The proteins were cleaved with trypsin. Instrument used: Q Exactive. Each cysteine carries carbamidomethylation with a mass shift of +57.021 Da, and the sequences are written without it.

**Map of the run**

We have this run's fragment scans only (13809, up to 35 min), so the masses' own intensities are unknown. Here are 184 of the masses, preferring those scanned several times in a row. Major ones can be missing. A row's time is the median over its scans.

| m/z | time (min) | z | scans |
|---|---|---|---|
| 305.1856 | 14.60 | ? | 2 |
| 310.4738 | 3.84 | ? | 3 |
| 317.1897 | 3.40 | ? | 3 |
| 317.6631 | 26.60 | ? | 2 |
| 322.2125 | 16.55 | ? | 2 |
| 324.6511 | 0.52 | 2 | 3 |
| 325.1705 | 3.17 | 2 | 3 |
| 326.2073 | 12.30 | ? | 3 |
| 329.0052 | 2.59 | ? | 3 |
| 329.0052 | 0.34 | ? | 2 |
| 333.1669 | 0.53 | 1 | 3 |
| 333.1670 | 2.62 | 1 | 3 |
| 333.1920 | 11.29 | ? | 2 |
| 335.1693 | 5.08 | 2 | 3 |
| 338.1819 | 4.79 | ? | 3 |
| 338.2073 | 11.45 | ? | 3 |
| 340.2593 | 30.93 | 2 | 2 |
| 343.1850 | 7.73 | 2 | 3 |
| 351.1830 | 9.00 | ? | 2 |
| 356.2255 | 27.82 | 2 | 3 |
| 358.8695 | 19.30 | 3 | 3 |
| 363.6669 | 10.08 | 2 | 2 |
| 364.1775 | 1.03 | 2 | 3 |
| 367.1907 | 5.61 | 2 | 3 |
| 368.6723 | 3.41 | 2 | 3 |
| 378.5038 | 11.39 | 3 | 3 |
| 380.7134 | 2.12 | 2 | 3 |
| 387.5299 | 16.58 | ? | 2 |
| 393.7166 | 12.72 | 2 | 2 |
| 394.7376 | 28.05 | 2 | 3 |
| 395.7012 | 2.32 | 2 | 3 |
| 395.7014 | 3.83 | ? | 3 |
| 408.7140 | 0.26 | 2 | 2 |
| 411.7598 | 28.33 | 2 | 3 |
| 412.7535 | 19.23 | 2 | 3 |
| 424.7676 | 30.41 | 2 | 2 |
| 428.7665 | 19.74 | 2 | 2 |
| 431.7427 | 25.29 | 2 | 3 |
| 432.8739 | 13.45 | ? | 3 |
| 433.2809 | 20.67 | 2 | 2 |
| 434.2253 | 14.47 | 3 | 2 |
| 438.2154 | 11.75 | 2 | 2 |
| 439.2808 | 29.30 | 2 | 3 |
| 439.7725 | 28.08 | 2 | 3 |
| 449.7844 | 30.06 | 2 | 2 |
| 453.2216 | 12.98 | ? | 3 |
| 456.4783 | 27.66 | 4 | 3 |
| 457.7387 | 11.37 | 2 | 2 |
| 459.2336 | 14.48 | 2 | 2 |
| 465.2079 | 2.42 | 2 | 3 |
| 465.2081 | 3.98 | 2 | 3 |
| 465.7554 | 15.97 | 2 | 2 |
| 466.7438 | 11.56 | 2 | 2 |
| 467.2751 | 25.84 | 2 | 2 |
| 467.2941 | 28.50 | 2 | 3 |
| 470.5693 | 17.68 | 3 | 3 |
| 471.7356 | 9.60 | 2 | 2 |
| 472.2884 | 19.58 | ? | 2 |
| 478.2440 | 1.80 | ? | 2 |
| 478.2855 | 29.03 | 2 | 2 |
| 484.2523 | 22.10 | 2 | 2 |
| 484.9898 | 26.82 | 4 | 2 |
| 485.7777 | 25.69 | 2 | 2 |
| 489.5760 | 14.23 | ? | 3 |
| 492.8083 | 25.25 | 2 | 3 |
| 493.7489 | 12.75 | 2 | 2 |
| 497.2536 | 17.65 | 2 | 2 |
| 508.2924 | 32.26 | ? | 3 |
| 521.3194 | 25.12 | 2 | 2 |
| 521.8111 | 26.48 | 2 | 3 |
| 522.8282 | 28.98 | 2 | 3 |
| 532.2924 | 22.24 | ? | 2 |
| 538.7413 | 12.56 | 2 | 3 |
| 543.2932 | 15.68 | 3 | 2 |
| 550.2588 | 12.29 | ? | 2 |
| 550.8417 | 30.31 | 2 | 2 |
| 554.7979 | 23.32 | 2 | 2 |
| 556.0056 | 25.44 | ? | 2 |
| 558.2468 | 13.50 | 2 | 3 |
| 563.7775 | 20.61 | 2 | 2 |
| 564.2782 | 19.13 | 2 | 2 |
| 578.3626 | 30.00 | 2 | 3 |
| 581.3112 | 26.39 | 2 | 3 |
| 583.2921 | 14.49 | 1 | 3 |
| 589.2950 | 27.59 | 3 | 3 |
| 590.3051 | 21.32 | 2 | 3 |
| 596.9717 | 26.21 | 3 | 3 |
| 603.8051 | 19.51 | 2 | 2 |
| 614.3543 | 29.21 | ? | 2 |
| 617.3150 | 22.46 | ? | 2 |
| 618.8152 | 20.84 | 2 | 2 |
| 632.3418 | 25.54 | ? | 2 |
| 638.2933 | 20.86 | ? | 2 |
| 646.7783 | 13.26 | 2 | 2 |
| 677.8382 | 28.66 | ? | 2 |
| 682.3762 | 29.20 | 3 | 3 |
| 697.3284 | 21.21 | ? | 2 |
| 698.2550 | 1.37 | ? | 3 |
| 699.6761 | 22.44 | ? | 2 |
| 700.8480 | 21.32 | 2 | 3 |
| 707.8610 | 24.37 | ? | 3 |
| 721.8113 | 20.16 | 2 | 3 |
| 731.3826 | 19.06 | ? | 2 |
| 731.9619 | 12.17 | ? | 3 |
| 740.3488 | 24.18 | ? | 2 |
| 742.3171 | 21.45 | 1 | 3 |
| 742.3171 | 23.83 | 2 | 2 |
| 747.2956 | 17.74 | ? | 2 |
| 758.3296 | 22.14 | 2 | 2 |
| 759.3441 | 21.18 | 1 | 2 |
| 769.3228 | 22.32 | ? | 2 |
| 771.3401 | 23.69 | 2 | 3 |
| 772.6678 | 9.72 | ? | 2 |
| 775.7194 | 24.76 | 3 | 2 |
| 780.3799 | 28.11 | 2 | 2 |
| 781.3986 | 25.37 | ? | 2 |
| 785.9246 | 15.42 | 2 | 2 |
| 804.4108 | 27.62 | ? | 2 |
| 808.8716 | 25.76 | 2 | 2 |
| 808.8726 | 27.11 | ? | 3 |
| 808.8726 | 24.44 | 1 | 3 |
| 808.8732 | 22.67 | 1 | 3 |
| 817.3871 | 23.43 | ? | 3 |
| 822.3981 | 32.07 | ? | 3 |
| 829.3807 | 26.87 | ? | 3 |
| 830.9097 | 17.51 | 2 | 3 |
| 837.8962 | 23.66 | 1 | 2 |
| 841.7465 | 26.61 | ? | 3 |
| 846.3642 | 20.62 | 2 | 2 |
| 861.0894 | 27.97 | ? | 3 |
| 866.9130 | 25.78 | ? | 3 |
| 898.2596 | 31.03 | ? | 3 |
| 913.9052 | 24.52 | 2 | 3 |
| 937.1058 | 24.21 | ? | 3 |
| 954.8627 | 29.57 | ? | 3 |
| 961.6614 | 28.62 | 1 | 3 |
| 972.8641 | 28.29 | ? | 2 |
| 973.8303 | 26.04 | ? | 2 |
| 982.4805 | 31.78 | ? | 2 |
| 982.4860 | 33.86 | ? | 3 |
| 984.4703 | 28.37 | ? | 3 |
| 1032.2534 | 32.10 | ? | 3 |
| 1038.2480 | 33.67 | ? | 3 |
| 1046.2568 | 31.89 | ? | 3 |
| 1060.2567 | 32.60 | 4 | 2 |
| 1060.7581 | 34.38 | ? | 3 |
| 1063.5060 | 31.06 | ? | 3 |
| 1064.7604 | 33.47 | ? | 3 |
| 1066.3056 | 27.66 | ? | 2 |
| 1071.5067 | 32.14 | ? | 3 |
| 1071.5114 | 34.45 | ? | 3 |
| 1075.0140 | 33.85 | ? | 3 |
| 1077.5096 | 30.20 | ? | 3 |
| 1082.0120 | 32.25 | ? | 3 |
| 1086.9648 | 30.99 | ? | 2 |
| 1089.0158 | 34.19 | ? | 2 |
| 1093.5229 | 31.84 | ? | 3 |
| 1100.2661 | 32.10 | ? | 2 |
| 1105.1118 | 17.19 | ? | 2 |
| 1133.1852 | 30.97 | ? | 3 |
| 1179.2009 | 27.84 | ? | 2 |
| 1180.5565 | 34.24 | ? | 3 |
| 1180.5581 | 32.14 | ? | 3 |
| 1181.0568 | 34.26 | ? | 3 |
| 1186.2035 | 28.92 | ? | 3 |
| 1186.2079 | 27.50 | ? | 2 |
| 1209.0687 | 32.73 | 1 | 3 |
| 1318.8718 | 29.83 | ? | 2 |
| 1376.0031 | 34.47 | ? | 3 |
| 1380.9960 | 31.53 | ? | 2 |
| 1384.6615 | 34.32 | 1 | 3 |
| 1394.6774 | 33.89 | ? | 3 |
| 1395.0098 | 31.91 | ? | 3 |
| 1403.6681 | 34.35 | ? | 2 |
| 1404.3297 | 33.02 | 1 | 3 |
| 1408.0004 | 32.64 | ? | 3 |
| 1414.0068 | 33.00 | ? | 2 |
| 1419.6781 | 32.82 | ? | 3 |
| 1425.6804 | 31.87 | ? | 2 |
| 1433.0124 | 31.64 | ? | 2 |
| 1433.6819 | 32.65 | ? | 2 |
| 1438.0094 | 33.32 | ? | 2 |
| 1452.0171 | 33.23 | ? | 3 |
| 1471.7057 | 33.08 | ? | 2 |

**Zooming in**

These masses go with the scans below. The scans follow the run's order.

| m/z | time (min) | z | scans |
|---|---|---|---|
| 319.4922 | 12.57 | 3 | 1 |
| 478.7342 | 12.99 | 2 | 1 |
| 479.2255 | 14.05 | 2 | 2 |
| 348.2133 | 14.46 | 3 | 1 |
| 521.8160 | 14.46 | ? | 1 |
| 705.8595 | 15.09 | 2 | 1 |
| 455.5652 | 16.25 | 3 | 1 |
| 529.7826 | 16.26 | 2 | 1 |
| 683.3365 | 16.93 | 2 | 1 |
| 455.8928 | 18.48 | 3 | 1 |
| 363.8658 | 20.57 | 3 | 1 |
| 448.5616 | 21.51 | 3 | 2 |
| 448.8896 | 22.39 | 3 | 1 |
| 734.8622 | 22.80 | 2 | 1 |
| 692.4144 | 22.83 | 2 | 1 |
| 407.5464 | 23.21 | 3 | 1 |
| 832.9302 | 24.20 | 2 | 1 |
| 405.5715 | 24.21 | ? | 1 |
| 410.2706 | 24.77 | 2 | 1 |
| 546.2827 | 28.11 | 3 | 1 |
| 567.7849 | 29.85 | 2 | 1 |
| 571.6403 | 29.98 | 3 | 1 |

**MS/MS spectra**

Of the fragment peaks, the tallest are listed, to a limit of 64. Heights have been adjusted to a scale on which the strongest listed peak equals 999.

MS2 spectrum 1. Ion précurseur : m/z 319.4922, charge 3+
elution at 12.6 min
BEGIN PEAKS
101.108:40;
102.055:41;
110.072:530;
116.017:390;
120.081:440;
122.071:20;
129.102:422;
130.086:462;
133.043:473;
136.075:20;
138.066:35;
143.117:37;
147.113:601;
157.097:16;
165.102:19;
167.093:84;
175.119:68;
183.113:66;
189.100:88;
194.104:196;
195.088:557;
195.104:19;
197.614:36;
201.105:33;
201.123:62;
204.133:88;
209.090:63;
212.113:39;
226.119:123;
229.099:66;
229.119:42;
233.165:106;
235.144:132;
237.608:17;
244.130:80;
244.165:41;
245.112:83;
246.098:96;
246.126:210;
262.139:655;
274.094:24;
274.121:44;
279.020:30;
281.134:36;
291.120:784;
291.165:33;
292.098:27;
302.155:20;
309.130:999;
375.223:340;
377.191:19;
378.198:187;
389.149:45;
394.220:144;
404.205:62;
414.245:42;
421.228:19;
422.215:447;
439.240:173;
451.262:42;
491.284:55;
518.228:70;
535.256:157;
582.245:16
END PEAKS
Peptide matches:
1) HGNLCLDK (confidence 99%)
Fragment matches: 147.11 is y1 | 262.14 is y2 | 375.22 is y3 | 535.26 is y4 | 195.09 is b2 | 309.13 is b3 | 422.22 is b4 | 582.25 is b5 | 129.10 is y1-H2O | 130.09 is y1-NH3 | 244.13 is y2-H2O | 245.11 is y2-NH3 | 518.23 is y4-NH3 | 291.12 is b3-H2O | 404.21 is b4-H2O | 167.09 is a2 | 281.13 is a3 | 394.22 is a4 | 201.12 is LD-CO internal | 229.12 is LD internal | 246.13 is LC-CO internal | 274.12 is LC internal | 389.15 is CLD internal | 101.11 is imm K | 110.07 is imm H | 133.04 is imm C(cam)

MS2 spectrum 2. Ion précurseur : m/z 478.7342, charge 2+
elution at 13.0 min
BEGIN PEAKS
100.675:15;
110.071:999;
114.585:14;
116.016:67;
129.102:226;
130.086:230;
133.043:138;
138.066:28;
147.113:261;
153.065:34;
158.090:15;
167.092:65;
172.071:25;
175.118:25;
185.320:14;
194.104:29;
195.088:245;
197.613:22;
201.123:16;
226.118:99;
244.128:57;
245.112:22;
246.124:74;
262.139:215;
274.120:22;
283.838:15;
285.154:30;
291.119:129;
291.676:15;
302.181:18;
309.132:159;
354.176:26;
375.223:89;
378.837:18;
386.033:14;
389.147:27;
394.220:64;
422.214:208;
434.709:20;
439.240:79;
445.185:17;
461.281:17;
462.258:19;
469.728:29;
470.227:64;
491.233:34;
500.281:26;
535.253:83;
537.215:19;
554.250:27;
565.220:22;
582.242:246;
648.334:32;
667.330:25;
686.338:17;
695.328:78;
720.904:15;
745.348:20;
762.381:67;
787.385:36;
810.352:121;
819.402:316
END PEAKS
The same neutral mass as scan 1, at another charge and at about the same time. Recurring here: scan 1's b2, b3, b4, b5, y1, y2, y3 and y4.
Peptide matches:
1) HGNLCLDK (confidence 99%)
Fragment matches: 147.11 is y1 | 262.14 is y2 | 375.22 is y3 | 535.25 is y4 | 648.33 is y5 | 762.38 is y6 | 819.40 is y7 | 195.09 is b2 | 309.13 is b3 | 422.21 is b4 | 582.24 is b5 | 695.33 is b6 | 810.35 is b7 | 129.10 is y1-H2O | 130.09 is y1-NH3 | 244.13 is y2-H2O | 245.11 is y2-NH3 | 745.35 is y6-NH3 | 291.12 is b3-H2O | 565.22 is b5-NH3 | 167.09 is a2 | 394.22 is a4 | 554.25 is a5 | 667.33 is a6 | 469.73 is precursor-H2O^2+ | 172.07 is GN internal | 274.12 is LC internal | 285.15 is GNL internal | 389.15 is CLD internal | 445.19 is GNLC internal | 110.07 is imm H | 133.04 is imm C(cam)

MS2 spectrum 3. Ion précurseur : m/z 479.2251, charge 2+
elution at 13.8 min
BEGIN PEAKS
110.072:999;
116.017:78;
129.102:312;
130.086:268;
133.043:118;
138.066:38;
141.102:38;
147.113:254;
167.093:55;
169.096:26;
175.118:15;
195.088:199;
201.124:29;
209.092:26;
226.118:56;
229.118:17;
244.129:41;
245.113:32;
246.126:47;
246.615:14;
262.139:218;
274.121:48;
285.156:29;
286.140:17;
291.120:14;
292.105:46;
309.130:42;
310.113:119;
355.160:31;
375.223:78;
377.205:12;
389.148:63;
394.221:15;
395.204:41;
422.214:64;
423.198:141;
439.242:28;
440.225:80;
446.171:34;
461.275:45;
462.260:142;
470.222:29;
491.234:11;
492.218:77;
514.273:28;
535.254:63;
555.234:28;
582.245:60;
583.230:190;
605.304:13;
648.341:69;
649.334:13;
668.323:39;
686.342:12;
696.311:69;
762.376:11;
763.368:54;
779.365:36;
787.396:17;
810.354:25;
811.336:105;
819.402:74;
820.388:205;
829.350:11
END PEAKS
Against scan 1, the neutral mass is about 0.98 Da heavier. Recurring here: scan 1's b2, y1, y2, y3 and y4. Moved by the same mass: scan 1's b3 to 310.11, b4 to 423.20, b5 to 583.23.
Peptide matches:
1) HGN[+0.9840]LCLDK (confidence 98%)
Fragment matches: 147.11 is y1 | 262.14 is y2 | 375.22 is y3 | 535.25 is y4 | 648.34 is y5 | 763.37 is y6 | 820.39 is y7 | 195.09 is b2 | 310.11 is b3 | 423.20 is b4 | 583.23 is b5 | 696.31 is b6 | 811.34 is b7 | 129.10 is y1-H2O | 130.09 is y1-NH3 | 244.13 is y2-H2O | 245.11 is y2-NH3 | 292.11 is b3-H2O | 167.09 is a2 | 395.20 is a4 | 555.23 is a5 | 470.22 is precursor-H2O^2+ | 201.12 is N[+0.9840]L-CO internal | 229.12 is N[+0.9840]L internal | 246.13 is LC-CO internal | 274.12 is LC internal | 286.14 is GN[+0.9840]L internal | 389.15 is N[+0.9840]LC internal | 446.17 is GN[+0.9840]LC internal | 110.07 is imm H | 133.04 is imm C(cam)

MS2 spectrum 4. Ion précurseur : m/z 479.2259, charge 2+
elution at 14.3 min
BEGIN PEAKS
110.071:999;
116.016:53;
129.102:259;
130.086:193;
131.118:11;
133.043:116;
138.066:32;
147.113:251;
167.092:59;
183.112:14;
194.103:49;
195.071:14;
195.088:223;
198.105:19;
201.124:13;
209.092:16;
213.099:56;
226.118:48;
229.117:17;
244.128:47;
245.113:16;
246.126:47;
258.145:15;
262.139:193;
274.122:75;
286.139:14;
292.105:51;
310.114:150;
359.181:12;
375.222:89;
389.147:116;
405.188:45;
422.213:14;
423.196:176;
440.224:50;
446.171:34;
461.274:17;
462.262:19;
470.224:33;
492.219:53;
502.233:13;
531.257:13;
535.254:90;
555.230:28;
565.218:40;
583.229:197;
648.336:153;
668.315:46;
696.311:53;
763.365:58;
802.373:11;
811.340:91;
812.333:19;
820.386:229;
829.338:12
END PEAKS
Same precursor as scan 3. Shared peaks include that scan's b7, y1, y2, y3, y4, y5, y6 and y7.
Peptide matches:
1) HGN[+0.9840]LCLDK (confidence 99%)
Fragment matches: 147.11 is y1 | 262.14 is y2 | 375.22 is y3 | 535.25 is y4 | 648.34 is y5 | 763.37 is y6 | 820.39 is y7 | 195.09 is b2 | 310.11 is b3 | 423.20 is b4 | 583.23 is b5 | 696.31 is b6 | 811.34 is b7 | 129.10 is y1-H2O | 130.09 is y1-NH3 | 244.13 is y2-H2O | 245.11 is y2-NH3 | 802.37 is y7-H2O | 292.11 is b3-H2O | 405.19 is b4-H2O | 565.22 is b5-H2O | 167.09 is a2 | 555.23 is a5 | 668.32 is a6 | 470.22 is precursor-H2O^2+ | 201.12 is N[+0.9840]L-CO internal | 229.12 is N[+0.9840]L internal | 246.13 is LC-CO internal | 274.12 is LC internal | 286.14 is GN[+0.9840]L internal | 389.15 is N[+0.9840]LC internal | 446.17 is GN[+0.9840]LC internal | 502.23 is N[+0.9840]LCL internal | 110.07 is imm H | 133.04 is imm C(cam)

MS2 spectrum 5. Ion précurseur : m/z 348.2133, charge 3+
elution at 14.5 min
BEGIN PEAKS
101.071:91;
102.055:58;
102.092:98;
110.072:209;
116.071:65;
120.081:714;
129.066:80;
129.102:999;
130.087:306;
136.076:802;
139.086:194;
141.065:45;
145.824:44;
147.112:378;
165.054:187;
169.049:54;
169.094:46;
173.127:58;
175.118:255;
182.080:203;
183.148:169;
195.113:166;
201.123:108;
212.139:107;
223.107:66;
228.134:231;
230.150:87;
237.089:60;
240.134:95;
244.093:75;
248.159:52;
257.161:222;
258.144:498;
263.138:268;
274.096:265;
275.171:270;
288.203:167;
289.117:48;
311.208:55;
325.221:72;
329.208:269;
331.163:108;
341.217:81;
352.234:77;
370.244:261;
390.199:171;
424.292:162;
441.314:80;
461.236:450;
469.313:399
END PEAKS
Peptide matches:
1) KIQVLADQK (confidence 99%)
Fragment matches: 147.11 is y1 | 275.17 is y2 | 390.20 is y3 | 461.24 is y4 | 370.24 is b3 | 469.31 is b4 | 129.10 is y1-H2O | 130.09 is y1-NH3 | 257.16 is y2-H2O | 258.14 is y2-NH3 | 352.23 is b3-H2O | 441.31 is a4 | 341.22 is IQV internal | 101.07 is imm Q

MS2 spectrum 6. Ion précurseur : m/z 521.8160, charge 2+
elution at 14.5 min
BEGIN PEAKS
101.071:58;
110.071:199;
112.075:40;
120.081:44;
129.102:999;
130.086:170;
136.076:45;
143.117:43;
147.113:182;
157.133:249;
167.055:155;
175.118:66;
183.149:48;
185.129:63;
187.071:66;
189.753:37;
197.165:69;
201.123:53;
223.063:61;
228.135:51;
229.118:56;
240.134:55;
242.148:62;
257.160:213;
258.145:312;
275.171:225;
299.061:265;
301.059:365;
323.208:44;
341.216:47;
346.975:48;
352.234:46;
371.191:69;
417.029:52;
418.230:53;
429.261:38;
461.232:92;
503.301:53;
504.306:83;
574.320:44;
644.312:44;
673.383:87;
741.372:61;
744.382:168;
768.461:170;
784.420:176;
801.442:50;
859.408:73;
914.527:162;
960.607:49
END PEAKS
Same neutral mass as scan 5, in a different charge state and at about the same time. The peaks in common include that scan's y1, y2 and y4.
Peptide matches:
1) KIQVLADQK (confidence 99%)
Fragment matches: 147.11 is y1 | 275.17 is y2 | 461.23 is y4 | 574.32 is y5 | 673.38 is y6 | 801.44 is y7 | 914.53 is y8 | 768.46 is b7 | 129.10 is y1-H2O | 130.09 is y1-NH3 | 257.16 is y2-H2O | 258.15 is y2-NH3 | 784.42 is y7-NH3 | 352.23 is b3-H2O | 341.22 is IQV internal | 101.07 is imm Q

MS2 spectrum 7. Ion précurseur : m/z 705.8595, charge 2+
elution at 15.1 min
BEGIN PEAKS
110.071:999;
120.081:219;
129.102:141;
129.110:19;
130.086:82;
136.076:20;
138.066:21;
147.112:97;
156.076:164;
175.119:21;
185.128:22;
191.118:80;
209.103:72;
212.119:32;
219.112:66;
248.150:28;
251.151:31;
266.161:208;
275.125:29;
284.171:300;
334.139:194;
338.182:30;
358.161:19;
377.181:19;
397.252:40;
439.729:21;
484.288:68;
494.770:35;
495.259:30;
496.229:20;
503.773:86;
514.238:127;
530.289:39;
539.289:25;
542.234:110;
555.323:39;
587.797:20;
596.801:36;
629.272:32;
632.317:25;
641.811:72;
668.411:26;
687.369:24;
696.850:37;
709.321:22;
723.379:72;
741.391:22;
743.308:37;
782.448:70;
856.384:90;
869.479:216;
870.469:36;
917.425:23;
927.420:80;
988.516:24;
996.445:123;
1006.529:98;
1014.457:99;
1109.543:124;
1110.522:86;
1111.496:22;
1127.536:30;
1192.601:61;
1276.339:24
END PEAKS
Peptide matches:
1) FADAHSNLASIHK (confidence 99%)
Fragment matches: 147.11 is y1 | 284.17 is y2 | 397.25 is y3 | 484.29 is y4 | 555.32 is y5 | 668.41 is y6 | 782.45 is y7 | 869.48 is y8 | 1006.53 is y9 | 503.77 is y9^2+ | 539.29 is y10^2+ | 1192.60 is y11 | 596.80 is y11^2+ | 632.32 is y12^2+ | 219.11 is b2 | 334.14 is b3 | 542.23 is b5 | 629.27 is b6 | 743.31 is b7 | 856.38 is b8 | 927.42 is b9 | 1014.46 is b10 | 1127.54 is b11 | 129.10 is y1-H2O | 130.09 is y1-NH3 | 266.16 is y2-H2O | 988.52 is y9-H2O | 494.77 is y9-H2O^2+ | 495.26 is y9-NH3^2+ | 530.29 is y10-H2O^2+ | 587.80 is y11-H2O^2+ | 996.45 is b10-H2O | 1109.54 is b11-H2O | 1110.52 is b11-NH3 | 191.12 is a2 | 514.24 is a5 | 696.85 is precursor-H2O^2+ | 185.13 is LA internal | 209.10 is AH internal | 251.15 is IH internal | 338.18 is SIH internal | 110.07 is imm H | 120.08 is imm F

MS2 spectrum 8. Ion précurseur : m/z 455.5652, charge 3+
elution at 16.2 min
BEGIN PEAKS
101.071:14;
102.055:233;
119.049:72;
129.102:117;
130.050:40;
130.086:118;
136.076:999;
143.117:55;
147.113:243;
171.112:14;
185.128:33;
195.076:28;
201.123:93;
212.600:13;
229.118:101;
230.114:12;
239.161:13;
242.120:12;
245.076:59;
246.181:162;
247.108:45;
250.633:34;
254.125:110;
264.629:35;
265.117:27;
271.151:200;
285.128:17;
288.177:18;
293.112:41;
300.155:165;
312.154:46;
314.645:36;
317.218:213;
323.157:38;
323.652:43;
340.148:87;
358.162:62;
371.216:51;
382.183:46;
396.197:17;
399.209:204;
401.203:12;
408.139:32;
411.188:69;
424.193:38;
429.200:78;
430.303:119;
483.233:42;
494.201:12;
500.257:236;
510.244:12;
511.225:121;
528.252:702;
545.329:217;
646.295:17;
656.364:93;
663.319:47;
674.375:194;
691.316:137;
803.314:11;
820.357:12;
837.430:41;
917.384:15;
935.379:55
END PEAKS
Peptide matches:
1) NRQEYEDIAVK (confidence 99%)
Fragment matches: 147.11 is y1 | 246.18 is y2 | 317.22 is y3 | 430.30 is y4 | 545.33 is y5 | 674.38 is y6 | 837.43 is y7 | 271.15 is b2 | 399.21 is b3 | 528.25 is b4 | 264.63 is b4^2+ | 691.32 is b5 | 820.36 is b6 | 935.38 is b7 | 129.10 is y1-H2O | 130.09 is y1-NH3 | 656.36 is y6-H2O | 254.13 is b2-NH3 | 382.18 is b3-NH3 | 510.24 is b4-H2O | 511.23 is b4-NH3 | 371.22 is a3 | 500.26 is a4 | 663.32 is a5 | 143.12 is AV-CO internal | 171.11 is AV internal | 185.13 is IA internal | 201.12 is DI-CO internal | 229.12 is DI internal | 245.08 is ED internal | 265.12 is EY-CO internal | 293.11 is EY internal | 300.16 is DIA internal | 340.15 is EDI-H2O internal | 358.16 is EDI internal | 408.14 is YED internal | 429.20 is EDIA internal | 101.07 is imm Q | 102.06 is imm E | 136.08 is imm Y

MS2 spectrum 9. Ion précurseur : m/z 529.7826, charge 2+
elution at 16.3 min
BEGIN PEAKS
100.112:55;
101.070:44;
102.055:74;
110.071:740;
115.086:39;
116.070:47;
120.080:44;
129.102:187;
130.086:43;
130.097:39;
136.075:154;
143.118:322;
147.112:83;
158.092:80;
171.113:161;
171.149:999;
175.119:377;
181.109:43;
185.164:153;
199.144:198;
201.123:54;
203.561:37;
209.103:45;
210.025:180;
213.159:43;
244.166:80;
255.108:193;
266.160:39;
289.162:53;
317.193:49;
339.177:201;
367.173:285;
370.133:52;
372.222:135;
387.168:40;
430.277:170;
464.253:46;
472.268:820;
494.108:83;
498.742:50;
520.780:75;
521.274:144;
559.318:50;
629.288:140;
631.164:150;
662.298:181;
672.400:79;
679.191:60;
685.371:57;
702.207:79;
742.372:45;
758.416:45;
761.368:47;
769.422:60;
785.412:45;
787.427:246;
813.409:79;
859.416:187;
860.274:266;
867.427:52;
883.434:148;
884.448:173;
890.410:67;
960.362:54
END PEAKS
Peptide matches:
1) DRDLELAAR (confidence 99%)
Fragment matches: 175.12 is y1 | 317.19 is y3 | 430.28 is y4 | 559.32 is y5 | 672.40 is y6 | 787.43 is y7 | 472.27 is y8^2+ | 629.29 is b5 | 742.37 is b6 | 813.41 is b7 | 884.45 is b8 | 158.09 is y1-NH3 | 769.42 is y7-H2O | 255.11 is b2-NH3 | 370.13 is b3-NH3 | 867.43 is b8-NH3 | 785.41 is a7 | 520.78 is precursor-H2O^2+ | 521.27 is precursor-NH3^2+ | 102.06 is imm E

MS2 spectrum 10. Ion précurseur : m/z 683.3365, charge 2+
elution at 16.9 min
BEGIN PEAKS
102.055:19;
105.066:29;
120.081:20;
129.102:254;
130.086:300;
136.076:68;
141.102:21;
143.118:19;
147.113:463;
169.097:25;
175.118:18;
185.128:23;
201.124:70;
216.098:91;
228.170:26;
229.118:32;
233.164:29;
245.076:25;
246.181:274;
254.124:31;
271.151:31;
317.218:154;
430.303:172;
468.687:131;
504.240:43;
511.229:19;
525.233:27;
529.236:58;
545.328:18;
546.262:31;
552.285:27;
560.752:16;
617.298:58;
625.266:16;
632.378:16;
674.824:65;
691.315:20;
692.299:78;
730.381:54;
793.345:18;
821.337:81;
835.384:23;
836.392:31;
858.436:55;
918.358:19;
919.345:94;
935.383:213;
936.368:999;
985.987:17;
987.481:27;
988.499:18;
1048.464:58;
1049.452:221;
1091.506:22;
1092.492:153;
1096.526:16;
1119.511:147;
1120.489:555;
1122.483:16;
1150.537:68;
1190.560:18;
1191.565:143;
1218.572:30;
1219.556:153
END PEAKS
Against scan 8, the neutral mass is about 0.98 Da heavier. The peaks in common include scan 8's b2, y1, y2, y3, y4 and y5. Moved by the same mass: scan 8's b4 to 529.24, b5 to 692.30, b6 to 821.34, b7 to 936.37.
Peptide matches:
1) NRQ[+0.9840]EYEDIAVK (confidence 85%)
2) N[+0.9840]RQEYEDIAVK (confidence 10%)
Localization is not certain.
Fragment matches under the best match: 147.11 is y1 | 246.18 is y2 | 317.22 is y3 | 430.30 is y4 | 545.33 is y5 | 271.15 is b2 | 529.24 is b4 | 692.30 is b5 | 821.34 is b6 | 936.37 is b7 | 468.69 is b7^2+ | 1049.45 is b8 | 525.23 is b8^2+ | 1120.49 is b9 | 560.75 is b9^2+ | 1219.56 is b10 | 129.10 is y1-H2O | 130.09 is y1-NH3 | 228.17 is y2-H2O | 254.12 is b2-NH3 | 511.23 is b4-H2O | 918.36 is b7-H2O | 919.35 is b7-NH3 | 793.35 is a6 | 1092.49 is a9 | 1191.57 is a10 | 674.82 is precursor-NH3^2+ | 185.13 is IA internal | 201.12 is DI-CO internal | 229.12 is DI internal | 245.08 is ED internal | 102.06 is imm E | 136.08 is imm Y

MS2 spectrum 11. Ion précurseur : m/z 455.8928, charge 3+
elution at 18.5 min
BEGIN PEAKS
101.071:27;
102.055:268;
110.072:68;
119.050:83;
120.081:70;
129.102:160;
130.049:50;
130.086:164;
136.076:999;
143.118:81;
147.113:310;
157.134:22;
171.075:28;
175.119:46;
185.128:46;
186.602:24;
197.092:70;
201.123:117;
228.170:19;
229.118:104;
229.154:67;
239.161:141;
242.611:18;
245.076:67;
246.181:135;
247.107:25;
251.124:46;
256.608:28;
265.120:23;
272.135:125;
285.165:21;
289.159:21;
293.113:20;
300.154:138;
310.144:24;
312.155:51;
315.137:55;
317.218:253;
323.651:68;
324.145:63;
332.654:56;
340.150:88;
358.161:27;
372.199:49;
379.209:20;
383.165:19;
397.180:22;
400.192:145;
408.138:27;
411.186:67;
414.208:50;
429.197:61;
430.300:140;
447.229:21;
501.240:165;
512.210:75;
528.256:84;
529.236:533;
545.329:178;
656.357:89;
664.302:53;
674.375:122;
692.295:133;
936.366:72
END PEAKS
The same neutral mass as scan 10, in a different charge state, but 2 min later. A modification may sit on another residue here, which would move the fragments between the two sites. Recurring here: scan 10's b4, b5, b7, y1, y2, y3, y4 and y5.
Peptide matches:
1) N[+0.9840]RQEYEDIAVK (confidence 95%)
Fragment matches: 147.11 is y1 | 246.18 is y2 | 317.22 is y3 | 430.30 is y4 | 545.33 is y5 | 674.38 is y6 | 272.14 is b2 | 400.19 is b3 | 529.24 is b4 | 265.12 is b4^2+ | 692.30 is b5 | 936.37 is b7 | 129.10 is y1-H2O | 130.09 is y1-NH3 | 228.17 is y2-H2O | 229.15 is y2-NH3 | 656.36 is y6-H2O | 383.17 is b3-NH3 | 512.21 is b4-NH3 | 256.61 is b4-NH3^2+ | 372.20 is a3 | 501.24 is a4 | 664.30 is a5 | 157.13 is IA-CO internal | 185.13 is IA internal | 201.12 is DI-CO internal | 229.12 is DI internal | 245.08 is ED internal | 285.17 is RQ internal | 293.11 is EY internal | 300.15 is DIA internal | 340.15 is EDI-H2O internal | 358.16 is EDI internal | 408.14 is YED internal | 414.21 is RQE internal | 429.20 is EDIA internal | 101.07 is imm Q | 102.06 is imm E | 136.08 is imm Y

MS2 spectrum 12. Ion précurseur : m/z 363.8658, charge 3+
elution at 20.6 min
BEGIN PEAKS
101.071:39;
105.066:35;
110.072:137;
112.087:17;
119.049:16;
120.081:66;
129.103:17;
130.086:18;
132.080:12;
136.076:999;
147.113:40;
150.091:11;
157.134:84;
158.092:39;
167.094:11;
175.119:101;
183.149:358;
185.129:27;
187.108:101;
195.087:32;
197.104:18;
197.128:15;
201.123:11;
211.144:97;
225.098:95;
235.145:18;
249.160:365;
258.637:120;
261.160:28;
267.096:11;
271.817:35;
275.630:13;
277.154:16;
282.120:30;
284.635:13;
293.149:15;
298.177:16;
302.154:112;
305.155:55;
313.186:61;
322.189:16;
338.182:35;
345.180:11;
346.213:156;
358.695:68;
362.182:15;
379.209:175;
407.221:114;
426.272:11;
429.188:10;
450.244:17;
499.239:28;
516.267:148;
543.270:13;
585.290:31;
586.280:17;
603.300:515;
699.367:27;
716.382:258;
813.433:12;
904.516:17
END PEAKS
Peptide matches:
1) LYPLSHGFR (confidence 99%)
Fragment matches: 175.12 is y1 | 322.19 is y2 | 379.21 is y3 | 516.27 is y4 | 258.64 is y4^2+ | 603.30 is y5 | 302.15 is y5^2+ | 716.38 is y6 | 358.70 is y6^2+ | 813.43 is y7 | 407.22 is y7^2+ | 271.82 is y7^3+ | 277.15 is b2 | 158.09 is y1-NH3 | 362.18 is y3-NH3 | 499.24 is y4-NH3 | 585.29 is y5-H2O | 293.15 is y5-H2O^2+ | 249.16 is a2 | 346.21 is a3 | 167.09 is HG-CO internal | 183.15 is PL-CO internal | 195.09 is HG internal | 197.10 is SH-CO internal | 201.12 is LS internal | 211.14 is PL internal | 225.10 is SH internal | 282.12 is SHG internal | 298.18 is PLS internal | 338.18 is LSH internal | 429.19 is SHGF internal | 110.07 is imm H | 112.09 is imm R-NH3 | 120.08 is imm F | 136.08 is imm Y

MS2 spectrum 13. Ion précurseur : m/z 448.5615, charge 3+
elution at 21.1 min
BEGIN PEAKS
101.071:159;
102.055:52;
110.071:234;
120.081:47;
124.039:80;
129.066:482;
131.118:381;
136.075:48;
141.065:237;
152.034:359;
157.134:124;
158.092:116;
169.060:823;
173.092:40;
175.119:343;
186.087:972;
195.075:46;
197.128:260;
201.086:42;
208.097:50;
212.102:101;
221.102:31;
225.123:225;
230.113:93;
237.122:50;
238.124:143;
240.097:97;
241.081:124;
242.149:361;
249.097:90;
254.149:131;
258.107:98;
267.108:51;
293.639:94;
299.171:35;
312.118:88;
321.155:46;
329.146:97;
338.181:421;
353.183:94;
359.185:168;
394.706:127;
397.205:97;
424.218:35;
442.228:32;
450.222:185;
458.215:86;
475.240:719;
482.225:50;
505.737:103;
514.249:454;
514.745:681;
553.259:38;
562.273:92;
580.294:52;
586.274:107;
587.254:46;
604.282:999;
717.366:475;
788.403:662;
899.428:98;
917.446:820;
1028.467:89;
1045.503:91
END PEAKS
Peptide matches:
1) GQLQEAIEHYR (confidence 99%)
Fragment matches: 175.12 is y1 | 338.18 is y2 | 475.24 is y3 | 238.12 is y3^2+ | 604.28 is y4 | 717.37 is y5 | 359.19 is y5^2+ | 788.40 is y6 | 394.71 is y6^2+ | 917.45 is y7 | 1045.50 is y8 | 186.09 is b2 | 299.17 is b3 | 321.16 is y2-NH3 | 458.22 is y3-NH3 | 586.27 is y4-H2O | 587.25 is y4-NH3 | 293.64 is y4-H2O^2+ | 899.43 is y7-H2O | 450.22 is y7-H2O^2+ | 514.25 is y8-H2O^2+ | 514.75 is y8-NH3^2+ | 169.06 is b2-NH3 | 158.09 is a2 | 173.09 is EA-CO internal | 201.09 is EA internal | 230.11 is QE-CO internal | 240.10 is QE-H2O internal | 242.15 is QL internal | 249.10 is EH-H2O internal | 258.11 is QE internal | 267.11 is EH internal | 329.15 is QEA internal | 442.23 is LQEA internal | 101.07 is imm Q | 102.06 is imm E | 110.07 is imm H | 136.08 is imm Y

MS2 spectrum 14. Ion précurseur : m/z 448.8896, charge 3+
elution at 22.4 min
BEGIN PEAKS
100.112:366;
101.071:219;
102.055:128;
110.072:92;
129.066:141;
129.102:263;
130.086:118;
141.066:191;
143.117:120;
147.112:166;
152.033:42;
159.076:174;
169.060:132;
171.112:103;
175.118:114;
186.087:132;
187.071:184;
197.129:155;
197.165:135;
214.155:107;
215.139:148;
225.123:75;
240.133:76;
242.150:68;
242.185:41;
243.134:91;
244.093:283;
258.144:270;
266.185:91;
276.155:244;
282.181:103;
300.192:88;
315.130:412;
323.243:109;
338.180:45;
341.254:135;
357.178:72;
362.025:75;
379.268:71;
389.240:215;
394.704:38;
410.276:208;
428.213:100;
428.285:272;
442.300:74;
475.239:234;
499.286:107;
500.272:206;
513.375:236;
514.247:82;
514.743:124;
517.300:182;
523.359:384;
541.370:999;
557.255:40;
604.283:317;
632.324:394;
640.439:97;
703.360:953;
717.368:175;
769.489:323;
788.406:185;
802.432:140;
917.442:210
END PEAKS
Relative to scan 13, the neutral mass is about 0.98 Da heavier. Shared peaks include that scan's y1, y2, y3, y4, y5, y6, y6^2+ and y7.
Peptide matches:
1) GQLQ[+0.9840]EAIEHYR (confidence 75%)
2) GQ[+0.9840]LQEAIEHYR (confidence 20%)
Localization is not certain.
Fragment matches under the best match: 175.12 is y1 | 338.18 is y2 | 475.24 is y3 | 604.28 is y4 | 717.37 is y5 | 788.41 is y6 | 394.70 is y6^2+ | 917.44 is y7 | 186.09 is b2 | 428.21 is b4 | 557.26 is b5 | 514.74 is y8-H2O^2+ | 169.06 is b2-NH3 | 101.07 is imm Q | 102.06 is imm E | 110.07 is imm H

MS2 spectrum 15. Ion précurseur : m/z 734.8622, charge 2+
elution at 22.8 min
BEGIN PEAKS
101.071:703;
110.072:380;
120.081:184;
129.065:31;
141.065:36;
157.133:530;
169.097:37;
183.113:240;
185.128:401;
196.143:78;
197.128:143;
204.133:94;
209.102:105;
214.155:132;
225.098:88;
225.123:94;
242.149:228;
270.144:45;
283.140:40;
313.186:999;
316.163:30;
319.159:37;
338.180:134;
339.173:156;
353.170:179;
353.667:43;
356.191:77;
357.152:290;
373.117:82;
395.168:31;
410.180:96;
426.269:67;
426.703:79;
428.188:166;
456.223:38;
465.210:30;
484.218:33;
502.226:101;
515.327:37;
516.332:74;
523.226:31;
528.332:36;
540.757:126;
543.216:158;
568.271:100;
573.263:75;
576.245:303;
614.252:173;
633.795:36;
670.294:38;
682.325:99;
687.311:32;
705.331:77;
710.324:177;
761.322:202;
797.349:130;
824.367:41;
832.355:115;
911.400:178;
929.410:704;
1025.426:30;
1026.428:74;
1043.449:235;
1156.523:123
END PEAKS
Peptide matches:
1) AIQINPAFADAHSN (confidence 99%)
Fragment matches: 357.15 is y3 | 428.19 is y4 | 543.22 is y5 | 614.25 is y6 | 761.32 is y7 | 832.36 is y8 | 929.41 is y9 | 465.21 is y9^2+ | 1043.45 is y10 | 1156.52 is y11 | 185.13 is b2 | 313.19 is b3 | 426.27 is b4 | 410.18 is y4-H2O | 911.40 is y9-H2O | 1026.43 is y10-NH3 | 633.80 is y12-H2O^2+ | 157.13 is a2 | 169.10 is PA internal | 209.10 is AH internal | 214.16 is IQ-CO internal | 225.10 is HS internal | 242.15 is IQ internal | 283.14 is NPA internal | 316.16 is PAF internal | 356.19 is QIN internal | 395.17 is ADAH internal | 502.23 is PAFAD internal | 573.26 is PAFADA internal | 101.07 is imm Q | 110.07 is imm H | 120.08 is imm F

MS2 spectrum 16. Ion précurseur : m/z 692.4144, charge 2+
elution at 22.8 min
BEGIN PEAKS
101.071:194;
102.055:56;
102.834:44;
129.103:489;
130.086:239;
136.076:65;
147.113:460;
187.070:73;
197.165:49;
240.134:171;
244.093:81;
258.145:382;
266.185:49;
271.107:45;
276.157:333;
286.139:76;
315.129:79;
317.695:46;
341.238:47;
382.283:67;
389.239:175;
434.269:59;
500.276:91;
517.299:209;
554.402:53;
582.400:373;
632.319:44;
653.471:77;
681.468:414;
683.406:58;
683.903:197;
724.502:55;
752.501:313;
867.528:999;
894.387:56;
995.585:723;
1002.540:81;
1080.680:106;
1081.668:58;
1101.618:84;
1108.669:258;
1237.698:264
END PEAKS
Peptide matches: unknown

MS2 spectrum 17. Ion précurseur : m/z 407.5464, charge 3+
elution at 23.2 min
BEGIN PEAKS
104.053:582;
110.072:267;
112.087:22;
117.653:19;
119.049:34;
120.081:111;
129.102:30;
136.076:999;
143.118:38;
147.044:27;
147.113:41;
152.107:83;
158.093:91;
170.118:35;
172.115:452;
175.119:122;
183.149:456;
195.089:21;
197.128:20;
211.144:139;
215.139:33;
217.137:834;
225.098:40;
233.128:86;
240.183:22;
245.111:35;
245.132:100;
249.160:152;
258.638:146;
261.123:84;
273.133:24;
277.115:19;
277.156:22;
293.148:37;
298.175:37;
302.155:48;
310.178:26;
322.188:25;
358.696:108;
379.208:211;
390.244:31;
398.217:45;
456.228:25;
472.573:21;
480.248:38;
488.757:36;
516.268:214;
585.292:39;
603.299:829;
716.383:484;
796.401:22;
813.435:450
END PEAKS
Against scan 12, this peptide measures about 131.04 Da heavier. The peaks in common include that scan's y3, y4, y4^2+, y5, y5^2+, y6, y6^2+ and y7.
Peptide matches:
1) MLYPLSHGFR (confidence 99%)
Fragment matches: 175.12 is y1 | 322.19 is y2 | 379.21 is y3 | 516.27 is y4 | 258.64 is y4^2+ | 603.30 is y5 | 302.16 is y5^2+ | 716.38 is y6 | 358.70 is y6^2+ | 813.44 is y7 | 488.76 is y8^2+ | 245.13 is b2 | 158.09 is y1-NH3 | 585.29 is y5-H2O | 293.15 is y5-H2O^2+ | 796.40 is y7-NH3 | 398.22 is y7-H2O^2+ | 217.14 is a2 | 183.15 is PL-CO internal | 195.09 is HG internal | 211.14 is PL internal | 225.10 is SH internal | 233.13 is YP-CO internal | 249.16 is LY-CO internal | 261.12 is YP internal | 277.16 is LY internal | 298.18 is PLS internal | 104.05 is imm M | 110.07 is imm H | 112.09 is imm R-NH3 | 120.08 is imm F | 136.08 is imm Y

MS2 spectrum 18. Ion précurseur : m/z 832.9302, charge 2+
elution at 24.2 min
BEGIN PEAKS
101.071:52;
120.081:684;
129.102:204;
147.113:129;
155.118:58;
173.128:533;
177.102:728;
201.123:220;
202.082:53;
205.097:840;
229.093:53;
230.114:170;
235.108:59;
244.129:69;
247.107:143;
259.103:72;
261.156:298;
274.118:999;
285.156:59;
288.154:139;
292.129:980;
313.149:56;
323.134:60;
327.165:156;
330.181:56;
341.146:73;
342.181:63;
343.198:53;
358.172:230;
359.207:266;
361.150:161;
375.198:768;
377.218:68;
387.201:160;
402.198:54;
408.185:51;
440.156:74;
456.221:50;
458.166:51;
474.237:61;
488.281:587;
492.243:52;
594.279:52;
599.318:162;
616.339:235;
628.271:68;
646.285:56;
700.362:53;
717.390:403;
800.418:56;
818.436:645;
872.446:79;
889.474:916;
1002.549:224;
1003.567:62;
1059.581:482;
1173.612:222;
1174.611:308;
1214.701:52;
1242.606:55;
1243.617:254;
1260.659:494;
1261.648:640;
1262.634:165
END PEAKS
Peptide matches:
1) GFSISNGLATTQINNK (confidence 99%)
Fragment matches: 147.11 is y1 | 261.16 is y2 | 375.20 is y3 | 488.28 is y4 | 616.34 is y5 | 717.39 is y6 | 818.44 is y7 | 889.47 is y8 | 1002.55 is y9 | 1059.58 is y10 | 1173.61 is y11 | 1260.66 is y12 | 205.10 is b2 | 292.13 is b3 | 492.24 is b5 | 129.10 is y1-H2O | 244.13 is y2-NH3 | 358.17 is y3-NH3 | 599.32 is y5-NH3 | 700.36 is y6-NH3 | 800.42 is y7-H2O | 872.45 is y8-NH3 | 1243.62 is y12-NH3 | 274.12 is b3-H2O | 387.20 is b4-H2O | 474.24 is b5-H2O | 646.29 is b7-NH3 | 177.10 is a2 | 173.13 is SI-CO internal | 201.12 is SI internal | 202.08 is SN internal | 229.09 is NN internal | 230.11 is TQ internal | 235.11 is FS internal | 259.10 is SNG internal | 285.16 is NGL internal | 288.15 is SIS internal | 343.20 is TQI internal | 402.20 is SISN internal | 101.07 is imm Q | 120.08 is imm F | 1174.61 is y11 M+1

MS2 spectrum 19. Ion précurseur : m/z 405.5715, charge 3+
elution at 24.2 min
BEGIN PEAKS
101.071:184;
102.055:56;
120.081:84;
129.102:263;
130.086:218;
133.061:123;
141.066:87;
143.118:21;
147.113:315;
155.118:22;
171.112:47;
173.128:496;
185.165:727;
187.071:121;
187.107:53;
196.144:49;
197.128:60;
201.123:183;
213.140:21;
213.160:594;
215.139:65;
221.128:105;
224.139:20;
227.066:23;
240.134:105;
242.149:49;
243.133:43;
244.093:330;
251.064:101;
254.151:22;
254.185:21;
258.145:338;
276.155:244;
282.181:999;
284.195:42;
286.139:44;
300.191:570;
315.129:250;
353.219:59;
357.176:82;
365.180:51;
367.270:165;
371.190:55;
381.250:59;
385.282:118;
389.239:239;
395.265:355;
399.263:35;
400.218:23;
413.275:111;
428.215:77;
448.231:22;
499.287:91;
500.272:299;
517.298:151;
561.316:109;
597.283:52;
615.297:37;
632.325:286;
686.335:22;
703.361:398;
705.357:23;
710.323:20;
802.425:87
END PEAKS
Peptide matches:
1) LVSIVADQLEK (confidence 99%)
Fragment matches: 147.11 is y1 | 276.16 is y2 | 389.24 is y3 | 517.30 is y4 | 632.33 is y5 | 703.36 is y6 | 802.43 is y7 | 213.16 is b2 | 300.19 is b3 | 413.28 is b4 | 129.10 is y1-H2O | 130.09 is y1-NH3 | 258.15 is y2-H2O | 499.29 is y4-H2O | 500.27 is y4-NH3 | 615.30 is y5-NH3 | 686.34 is y6-NH3 | 282.18 is b3-H2O | 395.27 is b4-H2O | 185.17 is a2 | 385.28 is a4 | 143.12 is VA-CO internal | 171.11 is VA internal | 173.13 is SI-CO internal | 187.07 is AD internal | 187.11 is VS internal | 201.12 is SI internal | 215.14 is LE-CO internal | 242.15 is QL internal | 243.13 is LE internal | 244.09 is DQ internal | 284.20 is IVA internal | 286.14 is VAD internal | 315.13 is ADQ internal | 357.18 is DQL internal | 371.19 is QLE internal | 399.26 is VSIV internal | 428.22 is ADQL internal | 101.07 is imm Q | 102.06 is imm E

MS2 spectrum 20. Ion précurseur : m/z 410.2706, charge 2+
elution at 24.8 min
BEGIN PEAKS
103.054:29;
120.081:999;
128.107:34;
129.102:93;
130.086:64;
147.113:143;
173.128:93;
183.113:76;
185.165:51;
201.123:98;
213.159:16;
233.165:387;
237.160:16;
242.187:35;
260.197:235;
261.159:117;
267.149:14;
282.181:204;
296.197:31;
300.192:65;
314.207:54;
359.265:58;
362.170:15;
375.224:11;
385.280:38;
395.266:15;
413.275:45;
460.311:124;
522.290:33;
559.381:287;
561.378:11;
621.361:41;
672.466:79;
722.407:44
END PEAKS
Peptide matches:
1) FLVTVIK (confidence 95%)
Fragment matches: 147.11 is y1 | 260.20 is y2 | 359.27 is y3 | 460.31 is y4 | 559.38 is y5 | 672.47 is y6 | 261.16 is b2 | 129.10 is y1-H2O | 130.09 is y1-NH3 | 242.19 is y2-H2O | 233.17 is a2 | 173.13 is VT-CO internal | 183.11 is VT-H2O internal | 185.17 is LV-CO internal | 201.12 is VT internal | 213.16 is LV internal | 282.18 is VTV-H2O internal | 296.20 is LVT-H2O internal | 300.19 is VTV internal | 314.21 is LVT internal | 413.28 is LVTV internal | 120.08 is imm F

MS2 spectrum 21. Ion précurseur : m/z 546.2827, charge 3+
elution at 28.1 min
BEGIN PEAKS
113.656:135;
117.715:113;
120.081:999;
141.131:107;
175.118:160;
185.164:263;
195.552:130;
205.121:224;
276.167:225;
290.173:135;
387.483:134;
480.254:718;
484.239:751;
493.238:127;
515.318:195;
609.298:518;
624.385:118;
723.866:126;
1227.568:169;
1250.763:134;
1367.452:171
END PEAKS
Peptide matches: unidentified

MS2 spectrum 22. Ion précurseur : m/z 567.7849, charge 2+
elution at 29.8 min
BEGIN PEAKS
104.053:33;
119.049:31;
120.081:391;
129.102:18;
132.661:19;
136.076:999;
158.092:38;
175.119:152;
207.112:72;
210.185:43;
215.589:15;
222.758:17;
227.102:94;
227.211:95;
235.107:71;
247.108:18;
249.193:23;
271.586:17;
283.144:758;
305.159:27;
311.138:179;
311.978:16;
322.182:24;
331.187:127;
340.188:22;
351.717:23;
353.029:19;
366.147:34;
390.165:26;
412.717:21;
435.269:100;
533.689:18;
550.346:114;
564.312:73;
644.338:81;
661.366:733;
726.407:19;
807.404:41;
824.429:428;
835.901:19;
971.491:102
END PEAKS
Peptide matches: unidentified

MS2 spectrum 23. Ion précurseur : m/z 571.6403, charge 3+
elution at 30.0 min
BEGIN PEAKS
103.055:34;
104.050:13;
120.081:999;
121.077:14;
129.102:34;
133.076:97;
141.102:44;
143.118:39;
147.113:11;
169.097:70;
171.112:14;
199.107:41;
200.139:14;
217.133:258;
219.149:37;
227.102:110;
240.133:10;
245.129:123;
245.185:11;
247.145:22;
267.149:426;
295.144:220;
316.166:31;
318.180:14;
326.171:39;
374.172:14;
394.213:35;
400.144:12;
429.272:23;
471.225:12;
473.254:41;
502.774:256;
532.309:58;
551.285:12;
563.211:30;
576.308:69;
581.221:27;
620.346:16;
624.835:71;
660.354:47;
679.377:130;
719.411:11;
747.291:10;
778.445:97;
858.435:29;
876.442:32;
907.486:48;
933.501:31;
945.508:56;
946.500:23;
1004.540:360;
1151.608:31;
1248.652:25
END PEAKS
Peptide matches: not identified

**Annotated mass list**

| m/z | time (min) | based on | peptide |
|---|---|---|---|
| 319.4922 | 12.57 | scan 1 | HGNLCLDK |
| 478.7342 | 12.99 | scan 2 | HGNLCLDK |
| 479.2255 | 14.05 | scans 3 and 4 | HGN[+0.9840]LCLDK |
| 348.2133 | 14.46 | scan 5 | KIQVLADQK |
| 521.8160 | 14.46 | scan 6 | KIQVLADQK |
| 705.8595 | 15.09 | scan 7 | FADAHSNLASIHK |
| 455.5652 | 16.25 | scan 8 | NRQEYEDIAVK |
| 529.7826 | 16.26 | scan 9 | DRDLELAAR |
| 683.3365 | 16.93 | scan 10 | NRQ[+0.9840]EYEDIAVK (site uncertain) |
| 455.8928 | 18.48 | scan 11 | N[+0.9840]RQEYEDIAVK |
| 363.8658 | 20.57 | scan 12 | LYPLSHGFR |
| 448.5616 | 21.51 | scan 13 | GQLQEAIEHYR |
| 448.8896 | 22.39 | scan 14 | GQLQ[+0.9840]EAIEHYR (site uncertain) |
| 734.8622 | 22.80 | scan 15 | AIQINPAFADAHSN |
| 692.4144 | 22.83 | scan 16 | unknown |
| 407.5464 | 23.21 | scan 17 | MLYPLSHGFR |
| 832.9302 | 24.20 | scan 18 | GFSISNGLATTQINNK |
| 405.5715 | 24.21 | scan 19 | LVSIVADQLEK |
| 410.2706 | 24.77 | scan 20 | FLVTVIK |
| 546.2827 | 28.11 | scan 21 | unknown |
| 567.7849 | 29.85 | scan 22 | unknown |
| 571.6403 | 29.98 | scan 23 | unknown |